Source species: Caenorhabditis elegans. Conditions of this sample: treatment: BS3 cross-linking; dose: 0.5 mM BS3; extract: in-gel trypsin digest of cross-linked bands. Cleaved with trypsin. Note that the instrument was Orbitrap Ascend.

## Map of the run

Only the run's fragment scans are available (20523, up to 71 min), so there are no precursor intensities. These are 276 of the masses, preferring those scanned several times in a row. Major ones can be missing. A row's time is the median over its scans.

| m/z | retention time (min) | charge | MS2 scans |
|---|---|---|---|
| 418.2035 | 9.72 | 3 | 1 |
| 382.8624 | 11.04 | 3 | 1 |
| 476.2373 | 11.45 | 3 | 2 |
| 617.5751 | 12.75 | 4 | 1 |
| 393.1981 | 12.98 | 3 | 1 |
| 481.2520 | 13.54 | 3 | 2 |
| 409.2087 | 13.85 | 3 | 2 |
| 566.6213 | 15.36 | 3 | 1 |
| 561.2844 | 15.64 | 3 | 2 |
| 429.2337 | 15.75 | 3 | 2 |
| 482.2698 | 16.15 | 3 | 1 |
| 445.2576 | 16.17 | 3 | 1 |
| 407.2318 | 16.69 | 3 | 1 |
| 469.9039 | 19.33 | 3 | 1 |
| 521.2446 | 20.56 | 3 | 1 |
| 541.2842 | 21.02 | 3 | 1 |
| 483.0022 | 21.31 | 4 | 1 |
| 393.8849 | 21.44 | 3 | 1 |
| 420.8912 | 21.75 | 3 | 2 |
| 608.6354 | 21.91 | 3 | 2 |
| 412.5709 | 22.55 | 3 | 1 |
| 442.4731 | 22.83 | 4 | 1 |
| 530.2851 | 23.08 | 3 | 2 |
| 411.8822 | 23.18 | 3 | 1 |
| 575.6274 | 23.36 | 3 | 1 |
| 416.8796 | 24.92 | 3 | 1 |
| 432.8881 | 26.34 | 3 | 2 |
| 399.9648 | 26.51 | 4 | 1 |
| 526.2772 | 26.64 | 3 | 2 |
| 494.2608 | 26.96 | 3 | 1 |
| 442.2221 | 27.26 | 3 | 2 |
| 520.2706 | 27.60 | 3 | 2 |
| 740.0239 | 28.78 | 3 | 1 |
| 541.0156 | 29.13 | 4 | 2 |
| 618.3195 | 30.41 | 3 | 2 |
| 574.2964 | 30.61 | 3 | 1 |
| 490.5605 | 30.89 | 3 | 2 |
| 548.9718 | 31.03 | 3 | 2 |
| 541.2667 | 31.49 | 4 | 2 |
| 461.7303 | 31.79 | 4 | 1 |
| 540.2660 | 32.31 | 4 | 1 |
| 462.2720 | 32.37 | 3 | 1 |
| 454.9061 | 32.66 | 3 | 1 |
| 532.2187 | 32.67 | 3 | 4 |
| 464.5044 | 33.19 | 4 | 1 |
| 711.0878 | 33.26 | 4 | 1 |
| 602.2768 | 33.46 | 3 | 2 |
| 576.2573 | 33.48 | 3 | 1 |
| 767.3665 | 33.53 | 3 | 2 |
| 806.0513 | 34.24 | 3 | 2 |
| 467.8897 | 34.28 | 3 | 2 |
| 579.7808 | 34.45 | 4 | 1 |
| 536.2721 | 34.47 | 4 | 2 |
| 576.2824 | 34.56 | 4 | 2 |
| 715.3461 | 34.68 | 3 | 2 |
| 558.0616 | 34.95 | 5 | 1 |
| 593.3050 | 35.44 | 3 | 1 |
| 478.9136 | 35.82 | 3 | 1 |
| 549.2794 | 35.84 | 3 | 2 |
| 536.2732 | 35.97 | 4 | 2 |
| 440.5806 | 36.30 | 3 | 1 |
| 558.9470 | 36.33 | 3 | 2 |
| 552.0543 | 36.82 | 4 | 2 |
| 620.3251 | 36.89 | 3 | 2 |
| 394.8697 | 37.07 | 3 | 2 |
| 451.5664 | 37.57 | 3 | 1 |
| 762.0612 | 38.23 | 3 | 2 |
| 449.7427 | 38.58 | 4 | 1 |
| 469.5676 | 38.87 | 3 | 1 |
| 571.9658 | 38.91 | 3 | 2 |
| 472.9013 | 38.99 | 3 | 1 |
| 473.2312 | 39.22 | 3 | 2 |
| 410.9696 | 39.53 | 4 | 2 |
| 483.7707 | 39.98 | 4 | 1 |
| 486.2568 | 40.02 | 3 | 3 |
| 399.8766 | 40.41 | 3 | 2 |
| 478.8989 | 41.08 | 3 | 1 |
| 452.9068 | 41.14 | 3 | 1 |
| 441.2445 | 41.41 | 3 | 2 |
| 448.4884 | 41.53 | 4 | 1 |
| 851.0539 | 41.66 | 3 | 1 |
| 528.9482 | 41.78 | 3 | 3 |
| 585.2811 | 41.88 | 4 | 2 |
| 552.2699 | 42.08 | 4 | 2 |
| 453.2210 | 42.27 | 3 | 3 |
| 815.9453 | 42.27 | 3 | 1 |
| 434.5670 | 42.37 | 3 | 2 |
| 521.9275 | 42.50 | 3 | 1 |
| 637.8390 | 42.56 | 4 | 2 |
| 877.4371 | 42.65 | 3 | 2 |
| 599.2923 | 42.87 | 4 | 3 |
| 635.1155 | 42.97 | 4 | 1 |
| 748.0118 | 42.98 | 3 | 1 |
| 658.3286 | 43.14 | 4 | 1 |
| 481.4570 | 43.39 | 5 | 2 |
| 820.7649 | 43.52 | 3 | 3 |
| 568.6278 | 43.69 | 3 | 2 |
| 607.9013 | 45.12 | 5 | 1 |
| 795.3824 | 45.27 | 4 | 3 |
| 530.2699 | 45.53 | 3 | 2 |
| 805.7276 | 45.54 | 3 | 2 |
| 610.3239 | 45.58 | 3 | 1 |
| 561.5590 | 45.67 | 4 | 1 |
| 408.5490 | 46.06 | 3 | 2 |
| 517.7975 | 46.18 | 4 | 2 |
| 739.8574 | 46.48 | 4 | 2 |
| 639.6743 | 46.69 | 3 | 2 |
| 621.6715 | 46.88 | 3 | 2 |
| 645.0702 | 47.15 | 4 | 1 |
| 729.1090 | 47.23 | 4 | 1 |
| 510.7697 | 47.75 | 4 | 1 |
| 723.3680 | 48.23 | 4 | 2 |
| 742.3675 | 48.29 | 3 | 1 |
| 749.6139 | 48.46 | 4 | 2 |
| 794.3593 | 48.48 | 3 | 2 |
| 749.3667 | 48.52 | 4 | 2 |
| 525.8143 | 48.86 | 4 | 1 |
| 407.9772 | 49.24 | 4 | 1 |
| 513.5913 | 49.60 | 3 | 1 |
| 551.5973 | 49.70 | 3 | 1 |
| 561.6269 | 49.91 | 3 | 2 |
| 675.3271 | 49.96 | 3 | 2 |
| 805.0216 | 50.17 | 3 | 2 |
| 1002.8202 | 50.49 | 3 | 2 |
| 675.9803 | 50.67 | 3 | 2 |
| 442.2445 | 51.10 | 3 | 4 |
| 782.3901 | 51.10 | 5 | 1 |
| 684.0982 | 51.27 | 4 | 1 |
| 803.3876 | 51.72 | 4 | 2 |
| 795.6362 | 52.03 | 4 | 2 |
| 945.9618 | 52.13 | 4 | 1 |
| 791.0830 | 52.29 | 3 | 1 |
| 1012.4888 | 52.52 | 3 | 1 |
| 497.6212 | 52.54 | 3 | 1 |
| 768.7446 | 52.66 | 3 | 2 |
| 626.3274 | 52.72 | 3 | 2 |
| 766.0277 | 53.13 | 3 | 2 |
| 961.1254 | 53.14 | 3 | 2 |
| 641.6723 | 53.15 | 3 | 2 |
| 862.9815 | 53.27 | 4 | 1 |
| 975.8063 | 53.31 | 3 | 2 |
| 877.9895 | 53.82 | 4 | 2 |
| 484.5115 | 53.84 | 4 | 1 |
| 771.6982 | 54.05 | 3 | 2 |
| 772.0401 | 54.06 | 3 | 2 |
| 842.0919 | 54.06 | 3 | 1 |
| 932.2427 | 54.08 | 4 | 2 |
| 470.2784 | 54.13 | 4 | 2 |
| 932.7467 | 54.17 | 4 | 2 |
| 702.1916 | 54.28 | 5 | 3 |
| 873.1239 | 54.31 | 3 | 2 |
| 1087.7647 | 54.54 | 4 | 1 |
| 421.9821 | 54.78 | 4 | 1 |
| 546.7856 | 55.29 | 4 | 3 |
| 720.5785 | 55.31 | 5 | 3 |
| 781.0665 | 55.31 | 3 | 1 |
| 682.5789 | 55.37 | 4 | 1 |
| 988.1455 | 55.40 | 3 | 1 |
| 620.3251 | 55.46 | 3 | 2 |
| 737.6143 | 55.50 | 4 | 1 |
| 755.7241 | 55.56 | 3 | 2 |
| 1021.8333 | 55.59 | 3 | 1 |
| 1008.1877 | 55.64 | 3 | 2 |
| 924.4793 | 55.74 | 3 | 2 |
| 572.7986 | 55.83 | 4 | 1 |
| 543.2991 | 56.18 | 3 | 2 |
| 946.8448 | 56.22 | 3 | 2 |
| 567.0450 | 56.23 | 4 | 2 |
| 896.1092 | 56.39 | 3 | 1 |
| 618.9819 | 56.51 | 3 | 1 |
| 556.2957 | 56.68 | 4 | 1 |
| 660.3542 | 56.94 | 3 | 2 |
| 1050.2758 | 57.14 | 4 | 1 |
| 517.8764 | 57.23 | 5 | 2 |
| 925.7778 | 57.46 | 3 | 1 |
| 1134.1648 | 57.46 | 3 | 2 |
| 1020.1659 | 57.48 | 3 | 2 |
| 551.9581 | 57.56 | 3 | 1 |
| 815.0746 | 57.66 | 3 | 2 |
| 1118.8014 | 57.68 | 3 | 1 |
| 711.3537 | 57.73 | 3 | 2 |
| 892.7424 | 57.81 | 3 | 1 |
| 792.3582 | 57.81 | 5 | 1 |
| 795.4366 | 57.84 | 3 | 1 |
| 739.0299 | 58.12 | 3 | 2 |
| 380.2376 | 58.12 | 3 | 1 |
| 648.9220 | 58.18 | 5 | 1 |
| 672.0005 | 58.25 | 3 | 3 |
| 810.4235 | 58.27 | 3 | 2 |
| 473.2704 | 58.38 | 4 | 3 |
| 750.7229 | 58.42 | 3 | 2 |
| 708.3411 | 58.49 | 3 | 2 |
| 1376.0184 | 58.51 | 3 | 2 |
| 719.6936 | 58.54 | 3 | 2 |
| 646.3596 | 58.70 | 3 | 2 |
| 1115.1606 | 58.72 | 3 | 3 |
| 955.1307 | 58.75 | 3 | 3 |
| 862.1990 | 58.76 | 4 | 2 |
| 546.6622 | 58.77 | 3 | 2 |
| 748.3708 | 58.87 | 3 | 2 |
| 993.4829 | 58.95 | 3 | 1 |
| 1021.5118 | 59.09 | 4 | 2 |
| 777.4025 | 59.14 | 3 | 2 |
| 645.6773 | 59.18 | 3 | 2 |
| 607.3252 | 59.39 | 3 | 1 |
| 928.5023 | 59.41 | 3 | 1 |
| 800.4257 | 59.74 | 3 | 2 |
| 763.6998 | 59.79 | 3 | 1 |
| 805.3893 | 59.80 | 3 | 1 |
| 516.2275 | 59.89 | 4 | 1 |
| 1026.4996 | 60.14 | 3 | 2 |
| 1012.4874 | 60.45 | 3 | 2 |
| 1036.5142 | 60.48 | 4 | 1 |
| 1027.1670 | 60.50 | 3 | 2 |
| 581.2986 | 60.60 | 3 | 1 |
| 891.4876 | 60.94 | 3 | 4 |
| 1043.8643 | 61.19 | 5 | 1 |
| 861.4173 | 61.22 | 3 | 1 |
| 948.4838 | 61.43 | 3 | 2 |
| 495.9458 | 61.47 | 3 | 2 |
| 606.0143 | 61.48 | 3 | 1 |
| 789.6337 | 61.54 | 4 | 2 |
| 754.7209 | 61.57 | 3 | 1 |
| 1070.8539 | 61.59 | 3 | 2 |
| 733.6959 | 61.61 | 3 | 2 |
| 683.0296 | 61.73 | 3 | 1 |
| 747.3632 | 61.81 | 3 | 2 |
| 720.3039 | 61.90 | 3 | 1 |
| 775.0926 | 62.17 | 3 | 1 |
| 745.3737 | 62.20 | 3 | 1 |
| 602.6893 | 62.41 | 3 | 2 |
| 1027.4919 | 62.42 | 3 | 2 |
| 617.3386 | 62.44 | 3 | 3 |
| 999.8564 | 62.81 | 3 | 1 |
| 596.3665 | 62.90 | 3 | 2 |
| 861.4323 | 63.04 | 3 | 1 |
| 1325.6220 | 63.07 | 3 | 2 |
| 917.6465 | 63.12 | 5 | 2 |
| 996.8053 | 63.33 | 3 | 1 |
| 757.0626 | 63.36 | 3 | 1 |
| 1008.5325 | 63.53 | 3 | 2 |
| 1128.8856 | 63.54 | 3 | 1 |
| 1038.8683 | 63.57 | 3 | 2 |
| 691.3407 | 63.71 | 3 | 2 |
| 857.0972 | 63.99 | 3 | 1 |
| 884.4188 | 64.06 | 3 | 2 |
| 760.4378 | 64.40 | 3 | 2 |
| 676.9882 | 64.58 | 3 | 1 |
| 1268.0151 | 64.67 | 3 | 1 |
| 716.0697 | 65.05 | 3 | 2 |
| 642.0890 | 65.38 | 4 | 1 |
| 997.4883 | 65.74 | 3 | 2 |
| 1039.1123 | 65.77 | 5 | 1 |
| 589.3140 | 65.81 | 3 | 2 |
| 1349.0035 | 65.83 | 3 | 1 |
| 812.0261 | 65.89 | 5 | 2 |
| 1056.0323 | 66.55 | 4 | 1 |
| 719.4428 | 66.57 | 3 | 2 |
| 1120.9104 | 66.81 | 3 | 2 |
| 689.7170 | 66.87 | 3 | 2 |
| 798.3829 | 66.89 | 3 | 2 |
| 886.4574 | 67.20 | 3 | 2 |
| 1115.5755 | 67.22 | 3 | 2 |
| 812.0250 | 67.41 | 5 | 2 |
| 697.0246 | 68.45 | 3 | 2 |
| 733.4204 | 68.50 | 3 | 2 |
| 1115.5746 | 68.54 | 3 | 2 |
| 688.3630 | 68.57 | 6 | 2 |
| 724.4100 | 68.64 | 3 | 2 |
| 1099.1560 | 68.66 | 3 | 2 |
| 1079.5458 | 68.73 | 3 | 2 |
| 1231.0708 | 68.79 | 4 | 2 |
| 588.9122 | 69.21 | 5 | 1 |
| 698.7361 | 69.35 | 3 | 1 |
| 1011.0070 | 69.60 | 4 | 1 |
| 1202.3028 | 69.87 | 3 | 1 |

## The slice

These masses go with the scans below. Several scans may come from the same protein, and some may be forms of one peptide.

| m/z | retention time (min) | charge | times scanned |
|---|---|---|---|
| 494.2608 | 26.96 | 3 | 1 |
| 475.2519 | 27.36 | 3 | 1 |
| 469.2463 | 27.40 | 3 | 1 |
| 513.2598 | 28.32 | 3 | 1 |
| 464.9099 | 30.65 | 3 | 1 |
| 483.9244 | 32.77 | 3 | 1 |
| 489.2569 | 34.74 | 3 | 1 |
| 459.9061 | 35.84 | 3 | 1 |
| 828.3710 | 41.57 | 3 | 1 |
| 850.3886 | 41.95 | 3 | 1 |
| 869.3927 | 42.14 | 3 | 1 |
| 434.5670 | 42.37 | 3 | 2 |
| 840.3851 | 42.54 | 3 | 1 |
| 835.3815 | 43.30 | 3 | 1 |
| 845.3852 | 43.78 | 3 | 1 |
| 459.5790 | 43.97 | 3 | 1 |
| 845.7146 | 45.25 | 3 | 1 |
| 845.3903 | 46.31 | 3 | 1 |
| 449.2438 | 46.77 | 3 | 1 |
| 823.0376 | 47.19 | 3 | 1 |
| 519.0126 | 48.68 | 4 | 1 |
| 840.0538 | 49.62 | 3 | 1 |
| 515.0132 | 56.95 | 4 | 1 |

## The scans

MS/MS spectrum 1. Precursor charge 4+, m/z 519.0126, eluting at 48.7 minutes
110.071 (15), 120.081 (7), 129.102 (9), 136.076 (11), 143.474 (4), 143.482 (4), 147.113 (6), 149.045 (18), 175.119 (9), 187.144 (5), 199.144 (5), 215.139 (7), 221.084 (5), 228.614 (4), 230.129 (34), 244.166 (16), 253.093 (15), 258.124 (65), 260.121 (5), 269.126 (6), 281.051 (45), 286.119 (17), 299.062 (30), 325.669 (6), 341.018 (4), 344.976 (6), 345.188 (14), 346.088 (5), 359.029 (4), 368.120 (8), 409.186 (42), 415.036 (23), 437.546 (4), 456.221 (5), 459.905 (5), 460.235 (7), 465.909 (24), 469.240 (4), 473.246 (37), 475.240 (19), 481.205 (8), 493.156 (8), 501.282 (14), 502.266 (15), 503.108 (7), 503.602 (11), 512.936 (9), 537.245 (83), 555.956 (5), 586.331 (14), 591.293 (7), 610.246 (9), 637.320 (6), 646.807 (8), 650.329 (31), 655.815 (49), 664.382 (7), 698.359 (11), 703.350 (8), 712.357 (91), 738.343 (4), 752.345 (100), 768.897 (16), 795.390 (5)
Peptide call: HDDLEKKLSDELLQSM[Oxidation]R
Confidence in the match: confident, 99%
Protein: Chromosome condensation protein dpy-27 (dpy-27, P48996)
Explained peaks: 175.119 y1 +R, 409.186 y3 +SM[Oxidation], 537.245 y4 +Q, 269.126 y4++, 650.329 y5 +L, 325.669 y5++, 253.093 b2 +HD, 368.120 b3 +D, 481.205 b4 +L, 610.246 b5 +E, 738.343 b6 +K, 591.293 b10++, 655.815 b11++ +E, 437.546 b11+++, 712.357 b12++ +L, 475.240 b12+++, 768.897 b13++ +L, 512.936 b13+++, 345.188 y3-CH4SO, 473.246 y4-CH4SO, 260.121 y4-H2O++, 586.331 y5-CH4SO, 646.807 b11-H2O++, 703.350 b12-H2O++, 110.071 Imm-H

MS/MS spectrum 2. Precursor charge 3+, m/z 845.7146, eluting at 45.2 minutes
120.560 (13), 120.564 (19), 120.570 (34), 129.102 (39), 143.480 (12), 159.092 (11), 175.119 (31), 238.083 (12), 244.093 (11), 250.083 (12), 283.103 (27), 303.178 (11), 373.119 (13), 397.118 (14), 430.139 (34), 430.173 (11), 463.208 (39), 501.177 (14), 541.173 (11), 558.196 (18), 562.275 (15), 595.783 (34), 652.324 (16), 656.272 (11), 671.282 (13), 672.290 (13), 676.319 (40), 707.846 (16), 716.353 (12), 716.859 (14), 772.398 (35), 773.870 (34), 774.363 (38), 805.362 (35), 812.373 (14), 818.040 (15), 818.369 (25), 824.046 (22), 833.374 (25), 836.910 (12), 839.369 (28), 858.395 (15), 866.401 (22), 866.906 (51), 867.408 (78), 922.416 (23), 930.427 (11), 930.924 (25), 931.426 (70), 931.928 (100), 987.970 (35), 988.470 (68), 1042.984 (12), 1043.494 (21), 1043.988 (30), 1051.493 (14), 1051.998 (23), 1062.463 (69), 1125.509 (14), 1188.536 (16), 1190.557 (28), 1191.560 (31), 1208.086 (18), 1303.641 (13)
Peptide call: [Carbamyl]-QNM[Oxidation]QLEWDQLKEQENVC[Carbamidomethyl]QR
Confidence in the match: leaning, 75%
Protein: Chromosome condensation protein dpy-27 (dpy-27, P48996), if the peptide is right
Explained peaks: 175.119 y1 +R, 303.178 y2 +Q, 463.208 y3 +C[Carbamidomethyl], 562.275 y4 +V, 676.319 y5 +N, 805.362 y6 +E, 1062.463 y8 +EQ, 1190.557 y9 +K, 595.783 y9++, 1303.641 y10 +L, 652.324 y10++, 716.353 y11++ +Q, 773.870 y12++ +D, 866.906 y13++ +W, 931.426 y14++ +E, 987.970 y15++ +L, 1051.998 y16++ +Q, 1125.509 y17++ +M[Oxidation], 707.846 y11-NH3++, 858.395 y13-NH3++, 922.416 y14-H2O++, 1042.984 y16-H2O++, 1043.494 y16-NH3++, 244.093 internal-DQ, 430.173 internal-WDQ, 159.092 Imm-W, 716.859 y11++ 13C, 867.408 y13++ 13C, 931.928 y14++ 13C, 988.470 y15++ 13C, 1043.988 y16-NH3++ 13C, 1191.560 y9 13C

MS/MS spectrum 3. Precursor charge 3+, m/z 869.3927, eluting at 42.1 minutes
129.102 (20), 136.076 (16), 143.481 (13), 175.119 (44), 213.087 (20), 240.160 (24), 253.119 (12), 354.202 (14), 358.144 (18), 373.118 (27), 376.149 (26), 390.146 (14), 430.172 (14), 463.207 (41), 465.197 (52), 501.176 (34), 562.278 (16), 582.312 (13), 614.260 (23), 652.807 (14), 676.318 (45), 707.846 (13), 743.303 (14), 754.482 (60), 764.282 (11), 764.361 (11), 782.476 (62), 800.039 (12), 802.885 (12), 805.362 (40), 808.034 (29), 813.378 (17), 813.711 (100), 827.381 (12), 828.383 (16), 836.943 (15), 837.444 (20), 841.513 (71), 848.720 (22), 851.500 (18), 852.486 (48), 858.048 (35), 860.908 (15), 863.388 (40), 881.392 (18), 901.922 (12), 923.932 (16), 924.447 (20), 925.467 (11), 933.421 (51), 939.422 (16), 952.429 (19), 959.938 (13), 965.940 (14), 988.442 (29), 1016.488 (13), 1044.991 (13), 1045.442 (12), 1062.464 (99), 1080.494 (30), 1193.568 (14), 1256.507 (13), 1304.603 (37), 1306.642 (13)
Peptide call: QNM[Oxidation]QLEWDQLK[Glutaryl]EQENVC[Carbamidomethyl]QR
Confidence in the match: fairly confident, 90%
Protein: Chromosome condensation protein dpy-27 (dpy-27, P48996)
Explained peaks: 175.119 y1 +R, 463.207 y3 +C[Carbamidomethyl]Q, 562.278 y4 +V, 676.318 y5 +N, 805.362 y6 +E, 933.421 y7 +Q, 1062.464 y8 +E, 1304.603 y9 +K[Glutaryl], 652.807 y9++, 923.932 y13++, 988.442 y14++ +E, 1044.991 y15++ +L, 390.146 b3 +QNM[Oxidation], 965.940 b14++, 1045.442 y8-NH3, 764.361 y11-H2O++, 373.118 b3-NH3, 501.176 b4-NH3, 614.260 b5-NH3, 743.303 b6-NH3, 828.383 b12-H2O++, 863.388 precursor-H2O+++, 430.172 internal-WDQ

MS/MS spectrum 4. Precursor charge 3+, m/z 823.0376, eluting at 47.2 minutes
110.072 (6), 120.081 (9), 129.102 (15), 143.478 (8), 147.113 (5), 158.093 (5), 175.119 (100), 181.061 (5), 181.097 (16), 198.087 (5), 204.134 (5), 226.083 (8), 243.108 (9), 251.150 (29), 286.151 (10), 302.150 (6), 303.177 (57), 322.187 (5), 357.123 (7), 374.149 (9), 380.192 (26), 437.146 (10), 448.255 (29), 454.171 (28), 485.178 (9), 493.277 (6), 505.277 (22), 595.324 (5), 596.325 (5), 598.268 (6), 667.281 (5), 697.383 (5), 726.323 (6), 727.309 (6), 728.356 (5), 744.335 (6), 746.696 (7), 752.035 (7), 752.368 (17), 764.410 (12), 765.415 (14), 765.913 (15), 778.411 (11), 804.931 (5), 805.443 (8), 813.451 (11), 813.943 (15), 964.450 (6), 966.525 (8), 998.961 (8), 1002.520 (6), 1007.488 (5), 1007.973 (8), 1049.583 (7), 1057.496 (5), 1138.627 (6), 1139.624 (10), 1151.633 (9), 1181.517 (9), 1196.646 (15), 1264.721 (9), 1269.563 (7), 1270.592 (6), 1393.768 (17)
Peptide call: QNMQLEWDQLKEQENVC[Trioxidation]QR
Confidence in the match: tentative, 40%
Protein: Chromosome condensation protein dpy-27 (dpy-27, P48996), if the peptide is right
Explained peaks: 175.119 y1 +R, 303.177 y2 +Q, 454.171 y3 +C[Trioxidation], 667.281 y5 +NV, 1181.517 y9, 243.108 b2 +QN, 374.149 b3 +M, 744.335 b6 +QLE, 158.093 y1-NH3, 286.151 y2-NH3, 437.146 y3-NH3, 226.083 b2-NH3, 357.123 b3-NH3, 485.178 b4-NH3, 598.268 b5-NH3, 726.323 b6-H2O, 727.309 b6-NH3, 1269.563 b10-NH3, 998.961 b16-NH3++

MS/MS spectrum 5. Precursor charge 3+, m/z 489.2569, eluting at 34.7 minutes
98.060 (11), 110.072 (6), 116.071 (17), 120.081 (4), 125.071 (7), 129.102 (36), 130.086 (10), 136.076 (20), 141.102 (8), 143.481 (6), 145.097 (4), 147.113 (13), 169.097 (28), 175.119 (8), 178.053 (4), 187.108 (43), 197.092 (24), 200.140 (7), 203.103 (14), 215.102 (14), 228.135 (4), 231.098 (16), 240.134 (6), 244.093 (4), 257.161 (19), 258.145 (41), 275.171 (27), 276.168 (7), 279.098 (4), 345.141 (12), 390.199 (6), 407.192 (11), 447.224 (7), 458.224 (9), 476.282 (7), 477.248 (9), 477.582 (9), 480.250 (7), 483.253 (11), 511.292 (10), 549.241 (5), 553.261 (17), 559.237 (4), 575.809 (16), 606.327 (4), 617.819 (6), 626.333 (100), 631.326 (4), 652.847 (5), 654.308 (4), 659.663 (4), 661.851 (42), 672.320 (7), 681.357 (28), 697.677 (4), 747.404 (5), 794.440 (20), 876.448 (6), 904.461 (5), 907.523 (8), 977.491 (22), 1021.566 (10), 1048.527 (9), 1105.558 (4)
Peptide call: [Acetyl]-TATENLIKYDQK
Confidence in the match: fairly confident, 85%
Protein: Chromosome condensation protein dpy-27 (dpy-27, P48996)
Explained peaks: 147.113 y1 +K, 275.171 y2 +Q, 390.199 y3 +D, 553.261 y4 +Y, 681.357 y5 +K, 794.440 y6 +I, 907.523 y7 +L, 1021.566 y8 +N, 511.292 y8++, 575.809 y9++ +E, 626.333 y10++ +T, 661.851 y11++ +A, 215.102 b2 +[Acetyl]-TA, 559.237 b5 +TEN, 672.320 b6 +L, 129.102 y1-H2O, 130.086 y1-NH3, 257.161 y2-H2O, 258.145 y2-NH3, 617.819 y10-NH3++, 652.847 y11-H2O++, 197.092 b2-H2O, 654.308 b6-H2O, 116.071 a1, 187.108 a2, 483.253 precursor-H2O+++, 200.140 internal-NL-CO, 203.103 internal-TE-CO, 228.135 internal-NL, 231.098 internal-TE, 244.093 internal-EN, 279.098 internal-YD, 345.141 internal-TEN, 407.192 internal-KYD, 458.224 internal-TENL, 136.076 Imm-Y

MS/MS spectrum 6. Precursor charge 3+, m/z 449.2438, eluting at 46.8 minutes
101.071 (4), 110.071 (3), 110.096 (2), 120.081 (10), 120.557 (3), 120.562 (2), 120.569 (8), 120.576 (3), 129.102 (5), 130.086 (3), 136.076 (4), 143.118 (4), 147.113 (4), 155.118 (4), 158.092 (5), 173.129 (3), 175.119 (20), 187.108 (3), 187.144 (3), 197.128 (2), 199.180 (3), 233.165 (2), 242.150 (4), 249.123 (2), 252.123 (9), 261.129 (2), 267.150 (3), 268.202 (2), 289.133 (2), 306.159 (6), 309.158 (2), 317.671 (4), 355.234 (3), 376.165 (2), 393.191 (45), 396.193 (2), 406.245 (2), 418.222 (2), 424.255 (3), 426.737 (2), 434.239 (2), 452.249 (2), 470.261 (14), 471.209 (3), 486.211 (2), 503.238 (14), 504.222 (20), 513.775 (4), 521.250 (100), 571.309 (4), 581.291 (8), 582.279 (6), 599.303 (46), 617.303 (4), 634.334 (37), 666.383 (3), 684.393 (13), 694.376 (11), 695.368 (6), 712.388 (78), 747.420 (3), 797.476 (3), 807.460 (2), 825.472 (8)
Peptide call: [Delta:H(2)C(2)]-KLSDELLQSMR
Confidence in the match: fairly confident, 90%
Protein: Chromosome condensation protein dpy-27 (dpy-27, P48996)
Explained peaks: 175.119 y1 +R, 306.159 y2 +M, 393.191 y3 +S, 521.250 y4 +Q, 261.129 y4++, 634.334 y5 +L, 317.671 y5++, 747.420 y6 +L, 155.118 b1 +[Delta:H(2)C(2)]-K, 268.202 b2 +L, 355.234 b3 +S, 470.261 b4 +D, 599.303 b5 +E, 712.388 b6 +L, 825.472 b7 +L, 158.092 y1-NH3, 289.133 y2-NH3, 376.165 y3-NH3, 503.238 y4-H2O, 504.222 y4-NH3, 252.123 y4-H2O++, 617.303 y5-NH3, 309.158 y5-NH3++, 452.249 b4-H2O, 581.291 b5-H2O, 582.279 b5-NH3, 694.376 b6-H2O, 807.460 b7-H2O, 571.309 a5, 684.393 a6, 797.476 a7, 242.150 internal-LQ, 101.071 Imm-Q

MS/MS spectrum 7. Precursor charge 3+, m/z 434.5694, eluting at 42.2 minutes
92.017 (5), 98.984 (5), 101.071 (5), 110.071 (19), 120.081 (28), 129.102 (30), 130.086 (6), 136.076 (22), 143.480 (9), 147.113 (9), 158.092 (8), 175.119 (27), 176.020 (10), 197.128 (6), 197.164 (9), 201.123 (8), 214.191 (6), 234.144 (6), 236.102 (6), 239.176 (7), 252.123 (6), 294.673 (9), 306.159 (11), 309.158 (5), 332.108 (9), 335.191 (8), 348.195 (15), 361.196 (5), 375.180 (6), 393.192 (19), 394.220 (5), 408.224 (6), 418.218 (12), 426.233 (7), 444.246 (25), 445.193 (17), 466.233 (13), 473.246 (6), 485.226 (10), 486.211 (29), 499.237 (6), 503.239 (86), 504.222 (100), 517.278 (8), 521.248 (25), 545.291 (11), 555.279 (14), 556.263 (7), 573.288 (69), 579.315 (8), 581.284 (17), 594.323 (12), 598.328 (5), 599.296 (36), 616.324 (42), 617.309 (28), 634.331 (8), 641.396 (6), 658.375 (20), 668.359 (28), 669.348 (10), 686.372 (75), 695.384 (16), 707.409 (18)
Peptide call: unassigned

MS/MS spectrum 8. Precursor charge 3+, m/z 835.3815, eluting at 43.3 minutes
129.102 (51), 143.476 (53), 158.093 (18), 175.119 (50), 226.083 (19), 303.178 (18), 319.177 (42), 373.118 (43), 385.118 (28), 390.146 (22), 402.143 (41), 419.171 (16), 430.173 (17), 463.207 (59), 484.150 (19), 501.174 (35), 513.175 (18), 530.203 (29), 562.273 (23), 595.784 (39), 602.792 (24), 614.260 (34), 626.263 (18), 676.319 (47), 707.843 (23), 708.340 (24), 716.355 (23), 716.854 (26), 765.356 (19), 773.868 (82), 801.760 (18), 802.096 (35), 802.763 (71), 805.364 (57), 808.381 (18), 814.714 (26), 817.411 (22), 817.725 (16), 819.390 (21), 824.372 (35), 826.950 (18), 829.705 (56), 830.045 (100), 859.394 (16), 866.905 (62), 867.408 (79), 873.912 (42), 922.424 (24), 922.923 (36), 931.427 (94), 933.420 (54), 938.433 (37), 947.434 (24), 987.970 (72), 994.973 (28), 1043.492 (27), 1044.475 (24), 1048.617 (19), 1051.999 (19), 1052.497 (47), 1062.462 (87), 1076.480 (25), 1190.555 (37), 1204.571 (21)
Peptide call: [Formyl]-QNMQLEWDQLKEQENVC[Carbamidomethyl]QR
Confidence in the match: doubtful, 30%
Protein: Chromosome condensation protein dpy-27 (dpy-27, P48996), if the peptide is right
Explained peaks: 175.119 y1 +R, 303.178 y2 +Q, 463.207 y3 +C[Carbamidomethyl], 562.273 y4 +V, 676.319 y5 +N, 805.364 y6 +E, 933.420 y7 +Q, 1062.462 y8 +E, 1190.555 y9 +K, 595.784 y9++, 716.355 y11++ +QL, 773.868 y12++ +D, 866.905 y13++ +W, 931.427 y14++ +E, 987.970 y15++ +L, 1051.999 y16++ +Q, 402.143 b3 +[Formyl]-QNM, 530.203 b4 +Q, 158.093 y1-NH3, 707.843 y11-NH3++, 765.356 y12-NH3++, 922.424 y14-H2O++, 922.923 y14-NH3++, 1043.492 y16-NH3++, 385.118 b3-NH3, 513.175 b4-NH3, 626.263 b5-NH3, 829.705 precursor-NH3+++, 430.173 internal-WDQ, 708.340 y11-NH3++ 13C, 716.854 y11++ 13C, 830.045 precursor-NH3+++ 13C, 867.408 y13++ 13C, 1052.497 y16++ 13C

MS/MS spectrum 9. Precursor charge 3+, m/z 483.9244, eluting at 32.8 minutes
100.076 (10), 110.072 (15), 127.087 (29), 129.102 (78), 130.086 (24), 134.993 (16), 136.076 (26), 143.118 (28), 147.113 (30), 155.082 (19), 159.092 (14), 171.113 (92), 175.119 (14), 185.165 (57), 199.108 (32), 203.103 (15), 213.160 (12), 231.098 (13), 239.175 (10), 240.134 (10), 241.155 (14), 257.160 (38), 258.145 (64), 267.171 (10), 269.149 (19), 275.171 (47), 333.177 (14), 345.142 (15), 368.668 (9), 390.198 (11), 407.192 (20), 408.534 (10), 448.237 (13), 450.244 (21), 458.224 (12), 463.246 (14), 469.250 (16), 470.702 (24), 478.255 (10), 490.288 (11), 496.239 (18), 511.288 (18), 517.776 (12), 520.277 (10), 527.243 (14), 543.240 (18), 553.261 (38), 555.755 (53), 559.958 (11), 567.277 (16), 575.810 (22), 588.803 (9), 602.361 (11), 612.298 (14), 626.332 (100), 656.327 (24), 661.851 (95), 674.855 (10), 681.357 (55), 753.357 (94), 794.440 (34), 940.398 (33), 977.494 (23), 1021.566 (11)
Against scan 5, this peptide measures about 16.00 Da lighter. The peaks in common include that scan's y4, y5, y6, y8, y8++, y9++, y10++ and y11++. Moved by the same mass: scan 5's b2 to 199.108, b5 to 543.240, b6 to 656.327.
Peptide call: [Delta:H(2)C(2)]-TATENLIKYDQK
Confidence in the match: fairly confident, 85%
Protein: Chromosome condensation protein dpy-27 (dpy-27, P48996)
Explained peaks: 147.113 y1 +K, 275.171 y2 +Q, 390.198 y3 +D, 553.261 y4 +Y, 681.357 y5 +K, 794.440 y6 +I, 1021.566 y8 +NL, 511.288 y8++, 575.810 y9++ +E, 626.332 y10++ +T, 661.851 y11++ +A, 199.108 b2 +[Delta:H(2)C(2)]-TA, 543.240 b5 +TEN, 656.327 b6 +L, 129.102 y1-H2O, 130.086 y1-NH3, 257.160 y2-H2O, 258.145 y2-NH3, 100.076 a1, 171.113 a2, 203.103 internal-TE-CO, 231.098 internal-TE, 345.142 internal-TEN, 407.192 internal-KYD, 458.224 internal-TENL, 520.277 internal-IKYD, 136.076 Imm-Y

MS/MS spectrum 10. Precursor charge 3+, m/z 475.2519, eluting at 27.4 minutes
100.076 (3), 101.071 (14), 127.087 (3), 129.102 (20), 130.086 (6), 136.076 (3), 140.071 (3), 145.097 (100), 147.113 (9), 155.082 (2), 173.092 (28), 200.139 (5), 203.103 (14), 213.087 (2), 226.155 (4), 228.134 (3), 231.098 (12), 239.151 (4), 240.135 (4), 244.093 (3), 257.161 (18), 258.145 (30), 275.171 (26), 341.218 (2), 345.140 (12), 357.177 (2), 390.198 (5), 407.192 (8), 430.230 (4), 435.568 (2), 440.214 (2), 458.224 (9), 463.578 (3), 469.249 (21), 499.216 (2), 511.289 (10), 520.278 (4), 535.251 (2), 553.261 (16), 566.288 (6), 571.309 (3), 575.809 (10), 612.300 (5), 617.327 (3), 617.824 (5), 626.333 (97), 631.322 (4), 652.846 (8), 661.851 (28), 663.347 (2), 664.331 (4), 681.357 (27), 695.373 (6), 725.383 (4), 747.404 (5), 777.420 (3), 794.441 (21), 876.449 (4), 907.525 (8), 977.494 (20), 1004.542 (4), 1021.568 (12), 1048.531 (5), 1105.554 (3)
Against scan 9, this peptide measures about 26.02 Da lighter. Shared peaks include that scan's y4, y5, y6, y8, y8++, y9++, y10++ and y11++. Shifted by that mass: scan 9's b2 to 173.092.
Peptide call: TATENLIKYDQK
Confidence in the match: confident, 99%
Protein: Chromosome condensation protein dpy-27 (dpy-27, P48996)
Explained peaks: 147.113 y1 +K, 275.171 y2 +Q, 390.198 y3 +D, 553.261 y4 +Y, 681.357 y5 +K, 794.441 y6 +I, 907.525 y7 +L, 1021.568 y8 +N, 511.289 y8++, 575.809 y9++ +E, 626.333 y10++ +T, 661.851 y11++ +A, 173.092 b2 +TA, 129.102 y1-H2O, 130.086 y1-NH3, 257.161 y2-H2O, 258.145 y2-NH3, 535.251 y4-H2O, 663.347 y5-H2O, 664.331 y5-NH3, 777.420 y6-NH3, 1004.542 y8-NH3, 617.327 y10-H2O++, 617.824 y10-NH3++, 652.846 y11-H2O++, 155.082 b2-H2O, 499.216 b5-H2O, 612.300 b6-H2O, 725.383 b7-H2O, 566.288 b10-H2O++, 145.097 a2, 469.249 precursor-H2O+++, 200.139 internal-NL-CO, 203.103 internal-TE-CO, 213.087 internal-TE-H2O, 228.134 internal-NL, 231.098 internal-TE, 244.093 internal-EN, 341.218 internal-NLI, 345.140 internal-TEN, 357.177 internal-ENL, 407.192 internal-KYD, 458.224 internal-TENL, 520.278 internal-IKYD, 101.071 Imm-Q, 136.076 Imm-Y

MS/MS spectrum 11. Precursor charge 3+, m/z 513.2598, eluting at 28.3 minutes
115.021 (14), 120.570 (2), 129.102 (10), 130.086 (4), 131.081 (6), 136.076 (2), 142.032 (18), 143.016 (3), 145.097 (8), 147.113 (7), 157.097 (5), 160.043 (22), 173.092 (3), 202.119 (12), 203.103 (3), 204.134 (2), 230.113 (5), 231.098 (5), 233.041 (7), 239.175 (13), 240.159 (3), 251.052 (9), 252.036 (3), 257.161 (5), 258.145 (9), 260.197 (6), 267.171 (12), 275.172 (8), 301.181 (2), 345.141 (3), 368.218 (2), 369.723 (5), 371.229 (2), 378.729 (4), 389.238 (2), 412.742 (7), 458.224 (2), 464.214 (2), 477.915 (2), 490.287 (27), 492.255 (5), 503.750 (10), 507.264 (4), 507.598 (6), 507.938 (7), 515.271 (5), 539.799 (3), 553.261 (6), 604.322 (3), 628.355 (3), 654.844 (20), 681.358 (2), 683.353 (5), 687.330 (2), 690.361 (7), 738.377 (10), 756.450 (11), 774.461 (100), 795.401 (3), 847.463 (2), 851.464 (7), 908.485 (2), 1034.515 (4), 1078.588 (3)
Peptide call: no peptide assigned

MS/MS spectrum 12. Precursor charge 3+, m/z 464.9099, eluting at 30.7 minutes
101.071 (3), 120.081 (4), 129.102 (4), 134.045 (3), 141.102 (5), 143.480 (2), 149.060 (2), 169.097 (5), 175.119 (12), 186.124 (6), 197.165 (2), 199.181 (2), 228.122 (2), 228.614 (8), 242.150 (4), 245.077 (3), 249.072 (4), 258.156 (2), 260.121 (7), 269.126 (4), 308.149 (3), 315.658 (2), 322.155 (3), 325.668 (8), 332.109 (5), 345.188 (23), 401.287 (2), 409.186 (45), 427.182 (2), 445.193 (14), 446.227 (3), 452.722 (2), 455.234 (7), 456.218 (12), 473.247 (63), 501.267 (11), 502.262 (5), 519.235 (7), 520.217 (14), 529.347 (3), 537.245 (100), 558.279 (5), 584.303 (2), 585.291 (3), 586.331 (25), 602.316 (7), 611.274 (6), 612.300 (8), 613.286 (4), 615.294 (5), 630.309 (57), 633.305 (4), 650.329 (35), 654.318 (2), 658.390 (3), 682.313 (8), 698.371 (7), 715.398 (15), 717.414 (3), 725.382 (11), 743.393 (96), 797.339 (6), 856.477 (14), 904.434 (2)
Peptide call: K[Carbamidomethyl]LSDELLQSM[Oxidation]R
Confidence in the match: tentative, 50%
Close rivals: [Carbamidomethyl]-KLSDELLQSM[Oxidation]R - tentative, 40%
Protein: Chromosome condensation protein dpy-27 (dpy-27, P48996)
Explained peaks (top candidate): 175.119 y1 +R, 322.155 y2 +M[Oxidation], 409.186 y3 +S, 537.245 y4 +Q, 269.126 y4++, 650.329 y5 +L, 325.668 y5++, 501.267 b4, 630.309 b5 +E, 315.658 b5++, 743.393 b6 +L, 856.477 b7 +L, 258.156 y2-CH4SO, 345.188 y3-CH4SO, 473.247 y4-CH4SO, 519.235 y4-H2O, 520.217 y4-NH3, 260.121 y4-H2O++, 586.331 y5-CH4SO, 633.305 y5-NH3, 141.102 b2-H2O++, 612.300 b5-H2O, 613.286 b5-NH3, 725.382 b6-H2O, 602.316 a5, 715.398 a6, 242.150 internal-LQ, 245.077 internal-DE, 332.109 internal-SDE, 445.193 internal-LSDE, 101.071 Imm-Q

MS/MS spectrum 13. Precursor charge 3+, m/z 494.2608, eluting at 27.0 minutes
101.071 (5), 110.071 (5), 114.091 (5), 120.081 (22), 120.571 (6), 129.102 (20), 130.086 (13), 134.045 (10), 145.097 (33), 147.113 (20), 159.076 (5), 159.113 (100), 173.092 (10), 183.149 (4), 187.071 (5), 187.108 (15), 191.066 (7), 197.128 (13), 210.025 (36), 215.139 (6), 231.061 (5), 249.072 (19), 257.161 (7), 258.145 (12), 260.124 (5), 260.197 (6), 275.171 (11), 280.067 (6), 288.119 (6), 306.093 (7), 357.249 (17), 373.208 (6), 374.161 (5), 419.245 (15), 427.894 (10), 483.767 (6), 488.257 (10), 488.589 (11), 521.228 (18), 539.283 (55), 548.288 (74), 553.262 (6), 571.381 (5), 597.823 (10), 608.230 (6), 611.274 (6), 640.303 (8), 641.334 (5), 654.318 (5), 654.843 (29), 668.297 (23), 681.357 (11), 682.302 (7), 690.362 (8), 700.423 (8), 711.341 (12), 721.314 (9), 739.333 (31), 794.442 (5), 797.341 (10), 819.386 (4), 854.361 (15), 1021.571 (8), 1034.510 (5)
Relative to scan 10, the neutral mass is about 57.03 Da heavier. The peaks in common include scan 10's b2, y1, y2, y4, y5, y6 and y8. Moved by the same mass, divided by the ion's charge: scan 10's y10++ to 654.843, y11++ to 690.362.
Peptide call: TATE[Carbamidomethyl]NLIKYDQK
Confidence in the match: leaning, 70%
Protein: Chromosome condensation protein dpy-27 (dpy-27, P48996), if the peptide is right
Explained peaks: 147.113 y1 +K, 275.171 y2 +Q, 553.262 y4 +YD, 681.357 y5 +K, 794.442 y6 +I, 1021.571 y8 +NL, 654.843 y10++ +TE[Carbamidomethyl], 690.362 y11++ +A, 173.092 b2 +TA, 129.102 y1-H2O, 130.086 y1-NH3, 257.161 y2-H2O, 258.145 y2-NH3, 145.097 a2, 488.257 precursor-H2O+++, 488.589 precursor-NH3+++, 101.071 Imm-Q

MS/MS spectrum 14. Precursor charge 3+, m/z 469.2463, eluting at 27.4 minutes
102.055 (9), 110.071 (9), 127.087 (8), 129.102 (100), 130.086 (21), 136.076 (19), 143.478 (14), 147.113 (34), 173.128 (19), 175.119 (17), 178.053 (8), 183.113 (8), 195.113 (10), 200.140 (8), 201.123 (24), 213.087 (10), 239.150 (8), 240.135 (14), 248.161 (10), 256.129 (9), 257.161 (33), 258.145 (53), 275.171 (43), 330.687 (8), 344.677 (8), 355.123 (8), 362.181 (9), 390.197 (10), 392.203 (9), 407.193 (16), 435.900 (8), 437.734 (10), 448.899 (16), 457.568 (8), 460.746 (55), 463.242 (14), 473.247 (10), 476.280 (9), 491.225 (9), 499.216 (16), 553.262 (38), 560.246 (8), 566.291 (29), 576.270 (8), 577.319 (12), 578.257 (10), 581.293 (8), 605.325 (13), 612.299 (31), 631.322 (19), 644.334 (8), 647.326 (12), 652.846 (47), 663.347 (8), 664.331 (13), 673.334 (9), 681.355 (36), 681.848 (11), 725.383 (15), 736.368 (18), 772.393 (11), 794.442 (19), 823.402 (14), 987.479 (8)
Peptide call: TAT[Dehydrated]ENLIKYDQK
Confidence in the match: tentative, 50%
Close rivals: TATE[Dehydrated]NLIKYDQK - doubtful, 35%
Protein: Chromosome condensation protein dpy-27 (dpy-27, P48996)
Explained peaks (top candidate): 147.113 y1 +K, 275.171 y2 +Q, 390.197 y3 +D, 553.262 y4 +Y, 681.355 y5 +K, 794.442 y6 +I, 652.846 y11++, 256.129 b3 +TAT[Dehydrated], 499.216 b5 +EN, 612.299 b6 +L, 725.383 b7 +I, 566.291 b10++ +KYD, 129.102 y1-H2O, 130.086 y1-NH3, 257.161 y2-H2O, 258.145 y2-NH3, 663.347 y5-H2O, 664.331 y5-NH3, 644.334 y11-NH3++, 463.242 precursor-H2O+++, 213.087 internal-T[Dehydrated]E, 407.193 internal-KYD, 102.055 Imm-E, 136.076 Imm-Y

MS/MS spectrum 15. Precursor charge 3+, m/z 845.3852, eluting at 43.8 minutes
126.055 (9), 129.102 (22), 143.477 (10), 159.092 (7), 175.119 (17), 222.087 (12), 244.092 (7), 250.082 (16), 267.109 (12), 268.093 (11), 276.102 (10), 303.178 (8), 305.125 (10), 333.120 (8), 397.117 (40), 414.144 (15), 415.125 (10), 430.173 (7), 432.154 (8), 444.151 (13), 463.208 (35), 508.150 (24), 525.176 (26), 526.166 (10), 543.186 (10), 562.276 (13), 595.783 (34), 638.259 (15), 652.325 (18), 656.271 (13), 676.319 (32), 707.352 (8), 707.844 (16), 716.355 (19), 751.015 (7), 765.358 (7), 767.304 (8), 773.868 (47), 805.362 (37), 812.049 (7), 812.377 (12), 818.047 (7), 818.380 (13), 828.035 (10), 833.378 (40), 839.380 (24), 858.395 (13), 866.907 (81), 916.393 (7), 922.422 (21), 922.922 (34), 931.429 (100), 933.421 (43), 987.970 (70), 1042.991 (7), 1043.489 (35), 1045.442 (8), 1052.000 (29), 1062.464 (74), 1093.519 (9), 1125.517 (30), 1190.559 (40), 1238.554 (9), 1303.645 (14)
Peptide call: no confident match

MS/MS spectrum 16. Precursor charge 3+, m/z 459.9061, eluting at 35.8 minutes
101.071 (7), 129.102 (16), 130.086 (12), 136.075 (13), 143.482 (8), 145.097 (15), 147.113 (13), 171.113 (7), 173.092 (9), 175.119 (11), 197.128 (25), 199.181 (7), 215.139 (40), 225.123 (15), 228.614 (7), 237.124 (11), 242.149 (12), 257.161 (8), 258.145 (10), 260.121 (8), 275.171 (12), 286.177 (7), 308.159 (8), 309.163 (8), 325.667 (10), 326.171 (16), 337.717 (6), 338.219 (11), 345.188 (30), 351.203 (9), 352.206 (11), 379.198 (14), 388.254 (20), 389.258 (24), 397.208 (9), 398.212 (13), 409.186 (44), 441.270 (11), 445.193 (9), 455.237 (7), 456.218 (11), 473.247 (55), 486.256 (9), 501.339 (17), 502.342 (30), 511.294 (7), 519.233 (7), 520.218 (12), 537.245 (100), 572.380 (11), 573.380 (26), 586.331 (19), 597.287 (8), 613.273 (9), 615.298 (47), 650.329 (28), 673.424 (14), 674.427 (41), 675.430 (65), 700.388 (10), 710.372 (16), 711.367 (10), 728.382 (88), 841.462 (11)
Peptide call: [Acetyl]-KLSDELLQSM[Oxidation]R
Confidence in the match: doubtful, 35%
Protein: Chromosome condensation protein dpy-27 (dpy-27, P48996), if the peptide is right
Explained peaks: 175.119 y1 +R, 409.186 y3 +SM[Oxidation], 537.245 y4 +Q, 650.329 y5 +L, 325.667 y5++, 171.113 b1 +[Acetyl]-K, 486.256 b4 +LSD, 615.298 b5 +E, 728.382 b6 +L, 841.462 b7 +L, 345.188 y3-CH4SO, 473.247 y4-CH4SO, 519.233 y4-H2O, 520.218 y4-NH3, 260.121 y4-H2O++, 586.331 y5-CH4SO, 597.287 b5-H2O, 710.372 b6-H2O, 700.388 a6, 445.193 internal-LSDE, 101.071 Imm-Q

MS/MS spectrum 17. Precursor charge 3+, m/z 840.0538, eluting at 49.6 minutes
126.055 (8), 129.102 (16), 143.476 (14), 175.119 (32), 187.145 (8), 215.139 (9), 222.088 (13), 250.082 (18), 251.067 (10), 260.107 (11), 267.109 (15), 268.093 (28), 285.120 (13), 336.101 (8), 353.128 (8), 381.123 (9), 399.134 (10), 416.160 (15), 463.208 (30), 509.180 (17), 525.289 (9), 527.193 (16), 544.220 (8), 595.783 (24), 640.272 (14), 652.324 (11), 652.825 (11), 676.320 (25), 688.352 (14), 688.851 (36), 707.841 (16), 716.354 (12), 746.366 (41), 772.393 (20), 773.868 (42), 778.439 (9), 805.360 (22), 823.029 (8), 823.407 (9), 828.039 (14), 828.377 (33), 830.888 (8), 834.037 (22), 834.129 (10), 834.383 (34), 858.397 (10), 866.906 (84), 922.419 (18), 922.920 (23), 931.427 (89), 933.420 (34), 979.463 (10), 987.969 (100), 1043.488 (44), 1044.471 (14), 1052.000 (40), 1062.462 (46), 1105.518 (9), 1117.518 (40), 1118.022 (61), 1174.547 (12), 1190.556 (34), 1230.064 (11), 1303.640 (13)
Peptide call: [Acetyl]-QNMQLEWDQLKEQENVC[Carbamidomethyl]QR
Confidence in the match: doubtful, 30%
Protein: Chromosome condensation protein dpy-27 (dpy-27, P48996), if the peptide is right
Explained peaks: 175.119 y1 +R, 463.208 y3 +C[Carbamidomethyl]Q, 676.320 y5 +NV, 805.360 y6 +E, 933.420 y7 +Q, 1062.462 y8 +E, 1190.556 y9 +K, 595.783 y9++, 1303.640 y10 +L, 652.324 y10++, 716.354 y11++ +Q, 773.868 y12++ +D, 866.906 y13++ +W, 931.427 y14++ +E, 987.969 y15++ +L, 1052.000 y16++ +Q, 1117.518 y17++ +M, 1174.547 y18++ +N, 285.120 b2 +[Acetyl]-QN, 416.160 b3 +M, 544.220 b4 +Q, 707.841 y11-NH3++, 858.397 y13-NH3++, 922.419 y14-H2O++, 922.920 y14-NH3++, 979.463 y15-NH3++, 1043.488 y16-NH3++, 267.109 b2-H2O, 268.093 b2-NH3, 399.134 b3-NH3, 527.193 b4-NH3, 640.272 b5-NH3, 834.383 precursor-NH3+++, 260.107 internal-MQ, 652.825 y10++ 13C, 1118.022 y17++ 13C

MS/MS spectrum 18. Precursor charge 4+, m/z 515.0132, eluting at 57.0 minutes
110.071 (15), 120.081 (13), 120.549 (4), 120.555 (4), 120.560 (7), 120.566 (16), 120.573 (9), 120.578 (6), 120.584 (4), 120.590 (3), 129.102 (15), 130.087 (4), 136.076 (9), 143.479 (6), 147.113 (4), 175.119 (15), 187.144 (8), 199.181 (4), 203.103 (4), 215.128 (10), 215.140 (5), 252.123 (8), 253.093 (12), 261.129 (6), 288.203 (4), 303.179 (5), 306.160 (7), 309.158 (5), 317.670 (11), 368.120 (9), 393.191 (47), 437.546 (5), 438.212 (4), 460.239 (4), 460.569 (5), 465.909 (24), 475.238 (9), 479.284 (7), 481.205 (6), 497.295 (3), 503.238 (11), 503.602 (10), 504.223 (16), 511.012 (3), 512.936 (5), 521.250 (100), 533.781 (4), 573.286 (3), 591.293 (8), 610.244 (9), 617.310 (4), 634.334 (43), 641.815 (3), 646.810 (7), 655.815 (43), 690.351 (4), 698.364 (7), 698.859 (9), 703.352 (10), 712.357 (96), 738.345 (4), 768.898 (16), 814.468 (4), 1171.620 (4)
Against scan 1, this peptide measures about 16.00 Da lighter. The peaks in common include that scan's b10++, b11++, b11+++, b12++, b12+++, b13++, b13+++ and y1. Shifted by that mass, divided by the ion's charge: that scan's y3 to 393.191, y4 to 521.250, y4++ to 261.129, y5 to 634.334, y5++ to 317.670.
Peptide call: HDDLEKKLSDELLQSMR
Confidence in the match: confident, 99%
Protein: Chromosome condensation protein dpy-27 (dpy-27, P48996)
Explained peaks: 175.119 y1 +R, 306.160 y2 +M, 393.191 y3 +S, 521.250 y4 +Q, 261.129 y4++, 634.334 y5 +L, 317.670 y5++, 253.093 b2 +HD, 368.120 b3 +D, 481.205 b4 +L, 610.244 b5 +E, 738.345 b6 +K, 533.781 b9++ +KLS, 591.293 b10++ +D, 655.815 b11++ +E, 437.546 b11+++, 712.357 b12++ +L, 475.238 b12+++, 768.898 b13++ +L, 512.936 b13+++, 503.238 y4-H2O, 504.223 y4-NH3, 252.123 y4-H2O++, 617.310 y5-NH3, 309.158 y5-NH3++, 646.810 b11-H2O++, 703.352 b12-H2O++, 110.071 Imm-H

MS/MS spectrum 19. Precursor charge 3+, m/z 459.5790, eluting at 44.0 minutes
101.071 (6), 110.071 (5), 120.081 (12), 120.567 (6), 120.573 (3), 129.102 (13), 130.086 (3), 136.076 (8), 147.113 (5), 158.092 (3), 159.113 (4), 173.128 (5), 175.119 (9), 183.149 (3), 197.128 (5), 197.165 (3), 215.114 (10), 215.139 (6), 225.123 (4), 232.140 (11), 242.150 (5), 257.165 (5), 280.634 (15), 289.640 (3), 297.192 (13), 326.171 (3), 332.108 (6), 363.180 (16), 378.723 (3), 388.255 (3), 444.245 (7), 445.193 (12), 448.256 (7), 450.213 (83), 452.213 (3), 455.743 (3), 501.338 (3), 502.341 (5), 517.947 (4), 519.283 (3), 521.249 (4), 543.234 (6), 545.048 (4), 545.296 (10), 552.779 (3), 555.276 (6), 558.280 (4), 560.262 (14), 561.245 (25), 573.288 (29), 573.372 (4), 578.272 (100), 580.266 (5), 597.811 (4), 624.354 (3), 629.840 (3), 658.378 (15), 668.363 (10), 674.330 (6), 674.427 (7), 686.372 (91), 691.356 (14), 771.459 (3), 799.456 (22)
Peptide call: KLSDELLQSM[Carbamidomethyl]R
Confidence in the match: leaning, 70%
Protein: Chromosome condensation protein dpy-27 (dpy-27, P48996), if the peptide is right
Explained peaks: 175.119 y1 +R, 363.180 y2 +M[Carbamidomethyl], 450.213 y3 +S, 578.272 y4 +Q, 289.640 y4++, 691.356 y5 +L, 444.245 b4, 573.288 b5 +E, 686.372 b6 +L, 799.456 b7 +L, 158.092 y1-NH3, 560.262 y4-H2O, 561.245 y4-NH3, 280.634 y4-H2O++, 674.330 y5-NH3, 555.276 b5-H2O, 668.363 b6-H2O, 455.743 b8-NH3++, 545.296 a5, 658.378 a6, 771.459 a7, 242.150 internal-LQ, 332.108 internal-SDE, 445.193 internal-LSDE, 101.071 Imm-Q

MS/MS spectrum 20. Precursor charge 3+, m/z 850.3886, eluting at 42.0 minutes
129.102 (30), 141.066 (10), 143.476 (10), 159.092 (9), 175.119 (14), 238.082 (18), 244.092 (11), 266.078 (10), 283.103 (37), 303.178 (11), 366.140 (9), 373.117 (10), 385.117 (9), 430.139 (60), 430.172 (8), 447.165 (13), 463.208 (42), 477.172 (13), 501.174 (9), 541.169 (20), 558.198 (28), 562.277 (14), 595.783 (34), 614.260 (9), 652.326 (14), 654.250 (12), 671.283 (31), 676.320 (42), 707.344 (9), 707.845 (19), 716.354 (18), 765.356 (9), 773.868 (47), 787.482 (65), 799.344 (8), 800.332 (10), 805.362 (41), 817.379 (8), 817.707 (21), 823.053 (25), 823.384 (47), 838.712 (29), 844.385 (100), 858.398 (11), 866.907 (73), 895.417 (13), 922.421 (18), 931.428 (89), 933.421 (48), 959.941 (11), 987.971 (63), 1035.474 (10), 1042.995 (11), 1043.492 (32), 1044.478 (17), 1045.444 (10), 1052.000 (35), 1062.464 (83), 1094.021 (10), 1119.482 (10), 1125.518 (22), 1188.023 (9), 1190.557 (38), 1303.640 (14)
Peptide call: unknown

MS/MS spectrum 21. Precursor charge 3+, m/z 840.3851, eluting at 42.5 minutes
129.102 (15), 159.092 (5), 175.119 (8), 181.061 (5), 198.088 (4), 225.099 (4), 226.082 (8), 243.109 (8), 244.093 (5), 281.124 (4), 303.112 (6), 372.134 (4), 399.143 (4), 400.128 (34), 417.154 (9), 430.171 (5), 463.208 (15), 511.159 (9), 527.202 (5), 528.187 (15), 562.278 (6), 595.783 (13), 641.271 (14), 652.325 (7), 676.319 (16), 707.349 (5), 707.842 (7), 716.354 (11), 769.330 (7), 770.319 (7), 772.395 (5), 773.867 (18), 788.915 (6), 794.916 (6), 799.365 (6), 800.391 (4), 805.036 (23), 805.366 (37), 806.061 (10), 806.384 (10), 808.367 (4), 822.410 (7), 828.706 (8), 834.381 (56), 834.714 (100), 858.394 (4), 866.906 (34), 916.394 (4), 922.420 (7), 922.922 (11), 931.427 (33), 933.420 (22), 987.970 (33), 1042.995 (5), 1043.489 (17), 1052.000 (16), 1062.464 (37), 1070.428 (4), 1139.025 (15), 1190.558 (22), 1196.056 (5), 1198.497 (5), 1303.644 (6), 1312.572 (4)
Peptide call: no peptide assigned

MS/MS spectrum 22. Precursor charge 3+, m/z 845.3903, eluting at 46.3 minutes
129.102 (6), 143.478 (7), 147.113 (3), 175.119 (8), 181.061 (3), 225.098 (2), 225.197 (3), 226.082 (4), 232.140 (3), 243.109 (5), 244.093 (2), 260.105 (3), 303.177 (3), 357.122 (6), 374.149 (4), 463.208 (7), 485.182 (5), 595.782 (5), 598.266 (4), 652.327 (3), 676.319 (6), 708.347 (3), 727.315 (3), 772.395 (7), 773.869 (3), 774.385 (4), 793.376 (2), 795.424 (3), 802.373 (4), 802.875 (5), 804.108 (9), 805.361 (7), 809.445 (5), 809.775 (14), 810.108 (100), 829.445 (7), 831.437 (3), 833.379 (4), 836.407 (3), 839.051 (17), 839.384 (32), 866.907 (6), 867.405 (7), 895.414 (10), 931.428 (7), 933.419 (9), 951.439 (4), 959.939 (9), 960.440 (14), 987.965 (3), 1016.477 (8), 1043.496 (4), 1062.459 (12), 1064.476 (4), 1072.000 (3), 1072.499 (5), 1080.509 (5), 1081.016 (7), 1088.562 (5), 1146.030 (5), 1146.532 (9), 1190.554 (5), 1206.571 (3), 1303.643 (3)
Peptide call: no confident match

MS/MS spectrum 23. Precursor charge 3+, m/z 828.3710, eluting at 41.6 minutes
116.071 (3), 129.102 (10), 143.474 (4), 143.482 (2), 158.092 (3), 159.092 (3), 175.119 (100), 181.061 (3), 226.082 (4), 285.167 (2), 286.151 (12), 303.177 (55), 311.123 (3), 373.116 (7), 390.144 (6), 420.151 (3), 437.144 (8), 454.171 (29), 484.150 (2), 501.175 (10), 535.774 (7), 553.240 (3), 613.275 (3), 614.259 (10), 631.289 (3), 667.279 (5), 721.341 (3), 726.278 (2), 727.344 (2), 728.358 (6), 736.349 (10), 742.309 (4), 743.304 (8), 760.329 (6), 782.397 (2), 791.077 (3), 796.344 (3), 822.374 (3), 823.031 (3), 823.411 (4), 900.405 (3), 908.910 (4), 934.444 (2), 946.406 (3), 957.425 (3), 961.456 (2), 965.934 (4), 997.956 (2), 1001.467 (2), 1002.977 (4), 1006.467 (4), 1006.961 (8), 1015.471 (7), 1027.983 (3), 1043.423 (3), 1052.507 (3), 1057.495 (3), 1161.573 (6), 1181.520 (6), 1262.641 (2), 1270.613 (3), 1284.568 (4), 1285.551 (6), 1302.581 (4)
Compared with scan 3, the neutral mass is about 123.07 Da lighter. Recurring here: that scan's b3 and y1. Moved by the same mass: scan 3's y5 to 553.240 (y4 here), y9 to 1181.520.
Peptide call: QNM[Oxidation]QLEWDQLKEQENVC[Trioxidation]QR
Confidence in the match: fairly confident, 90%
Protein: Chromosome condensation protein dpy-27 (dpy-27, P48996)
Explained peaks: 175.119 y1 +R, 303.177 y2 +Q, 454.171 y3 +C[Trioxidation], 553.240 y4 +V, 667.279 y5 +N, 1181.520 y9, 390.144 b3 +QNM[Oxidation], 631.289 b5 +QL, 760.329 b6 +E, 946.406 b7 +W, 1302.581 b10 +DQL, 908.910 b14++, 965.934 b15++ +N, 1015.471 b16++ +V, 158.092 y1-NH3, 285.167 y2-H2O, 286.151 y2-NH3, 437.144 y3-NH3, 226.082 b2-NH3, 373.116 b3-NH3, 501.175 b4-NH3, 613.275 b5-H2O, 614.259 b5-NH3, 743.304 b6-NH3, 1043.423 b8-H2O, 1284.568 b10-H2O, 1285.551 b10-NH3, 900.405 b14-NH3++, 957.425 b15-NH3++, 1006.467 b16-H2O++, 1006.961 b16-NH3++, 159.092 Imm-W

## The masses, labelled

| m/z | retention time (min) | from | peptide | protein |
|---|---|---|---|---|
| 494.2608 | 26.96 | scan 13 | TATE[Carbamidomethyl]NLIKYDQK (uncertain) | dpy-27, if the peptide is right |
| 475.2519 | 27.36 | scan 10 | TATENLIKYDQK | dpy-27 |
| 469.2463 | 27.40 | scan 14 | TAT[Dehydrated]ENLIKYDQK (site uncertain) | dpy-27 |
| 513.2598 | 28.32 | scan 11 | unlabelled | - |
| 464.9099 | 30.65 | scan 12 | K[Carbamidomethyl]LSDELLQSM[Oxidation]R (site uncertain) | dpy-27 |
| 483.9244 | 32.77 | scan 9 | [Delta:H(2)C(2)]-TATENLIKYDQK | dpy-27 |
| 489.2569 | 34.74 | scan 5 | [Acetyl]-TATENLIKYDQK | dpy-27 |
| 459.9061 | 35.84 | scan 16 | [Acetyl]-KLSDELLQSM[Oxidation]R (only a guess) | dpy-27, if the peptide is right |
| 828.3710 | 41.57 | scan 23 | QNM[Oxidation]QLEWDQLKEQENVC[Trioxidation]QR | dpy-27 |
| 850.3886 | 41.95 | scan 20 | unlabelled | - |
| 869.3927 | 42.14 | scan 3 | QNM[Oxidation]QLEWDQLK[Glutaryl]EQENVC[Carbamidomethyl]QR | dpy-27 |
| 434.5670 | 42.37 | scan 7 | unlabelled | - |
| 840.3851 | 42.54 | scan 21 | unlabelled | - |
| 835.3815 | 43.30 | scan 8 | [Formyl]-QNMQLEWDQLKEQENVC[Carbamidomethyl]QR (only a guess) | dpy-27, if the peptide is right |
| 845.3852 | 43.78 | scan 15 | unlabelled | - |
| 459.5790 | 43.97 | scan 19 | KLSDELLQSM[Carbamidomethyl]R (uncertain) | dpy-27, if the peptide is right |
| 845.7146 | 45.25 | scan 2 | [Carbamyl]-QNM[Oxidation]QLEWDQLKEQENVC[Carbamidomethyl]QR (uncertain) | dpy-27, if the peptide is right |
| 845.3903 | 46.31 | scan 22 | unlabelled | - |
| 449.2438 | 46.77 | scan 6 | [Delta:H(2)C(2)]-KLSDELLQSMR | dpy-27 |
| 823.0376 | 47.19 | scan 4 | QNMQLEWDQLKEQENVC[Trioxidation]QR (only a guess) | dpy-27, if the peptide is right |
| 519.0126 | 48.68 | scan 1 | HDDLEKKLSDELLQSM[Oxidation]R | dpy-27 |
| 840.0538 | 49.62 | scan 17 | [Acetyl]-QNMQLEWDQLKEQENVC[Carbamidomethyl]QR (only a guess) | dpy-27, if the peptide is right |
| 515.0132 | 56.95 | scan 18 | HDDLEKKLSDELLQSMR | dpy-27 |

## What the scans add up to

- Scans 1, 3, 5, 6, 9, 10, 12, 14, 18 and 23: 4 peptides of Chromosome condensation protein dpy-27 (dpy-27, P48996). These scans cover residues 449-479 and 487-503 of its 1469 residues. Scans 2, 4, 8, 13, 16, 17 and 19 may belong here too.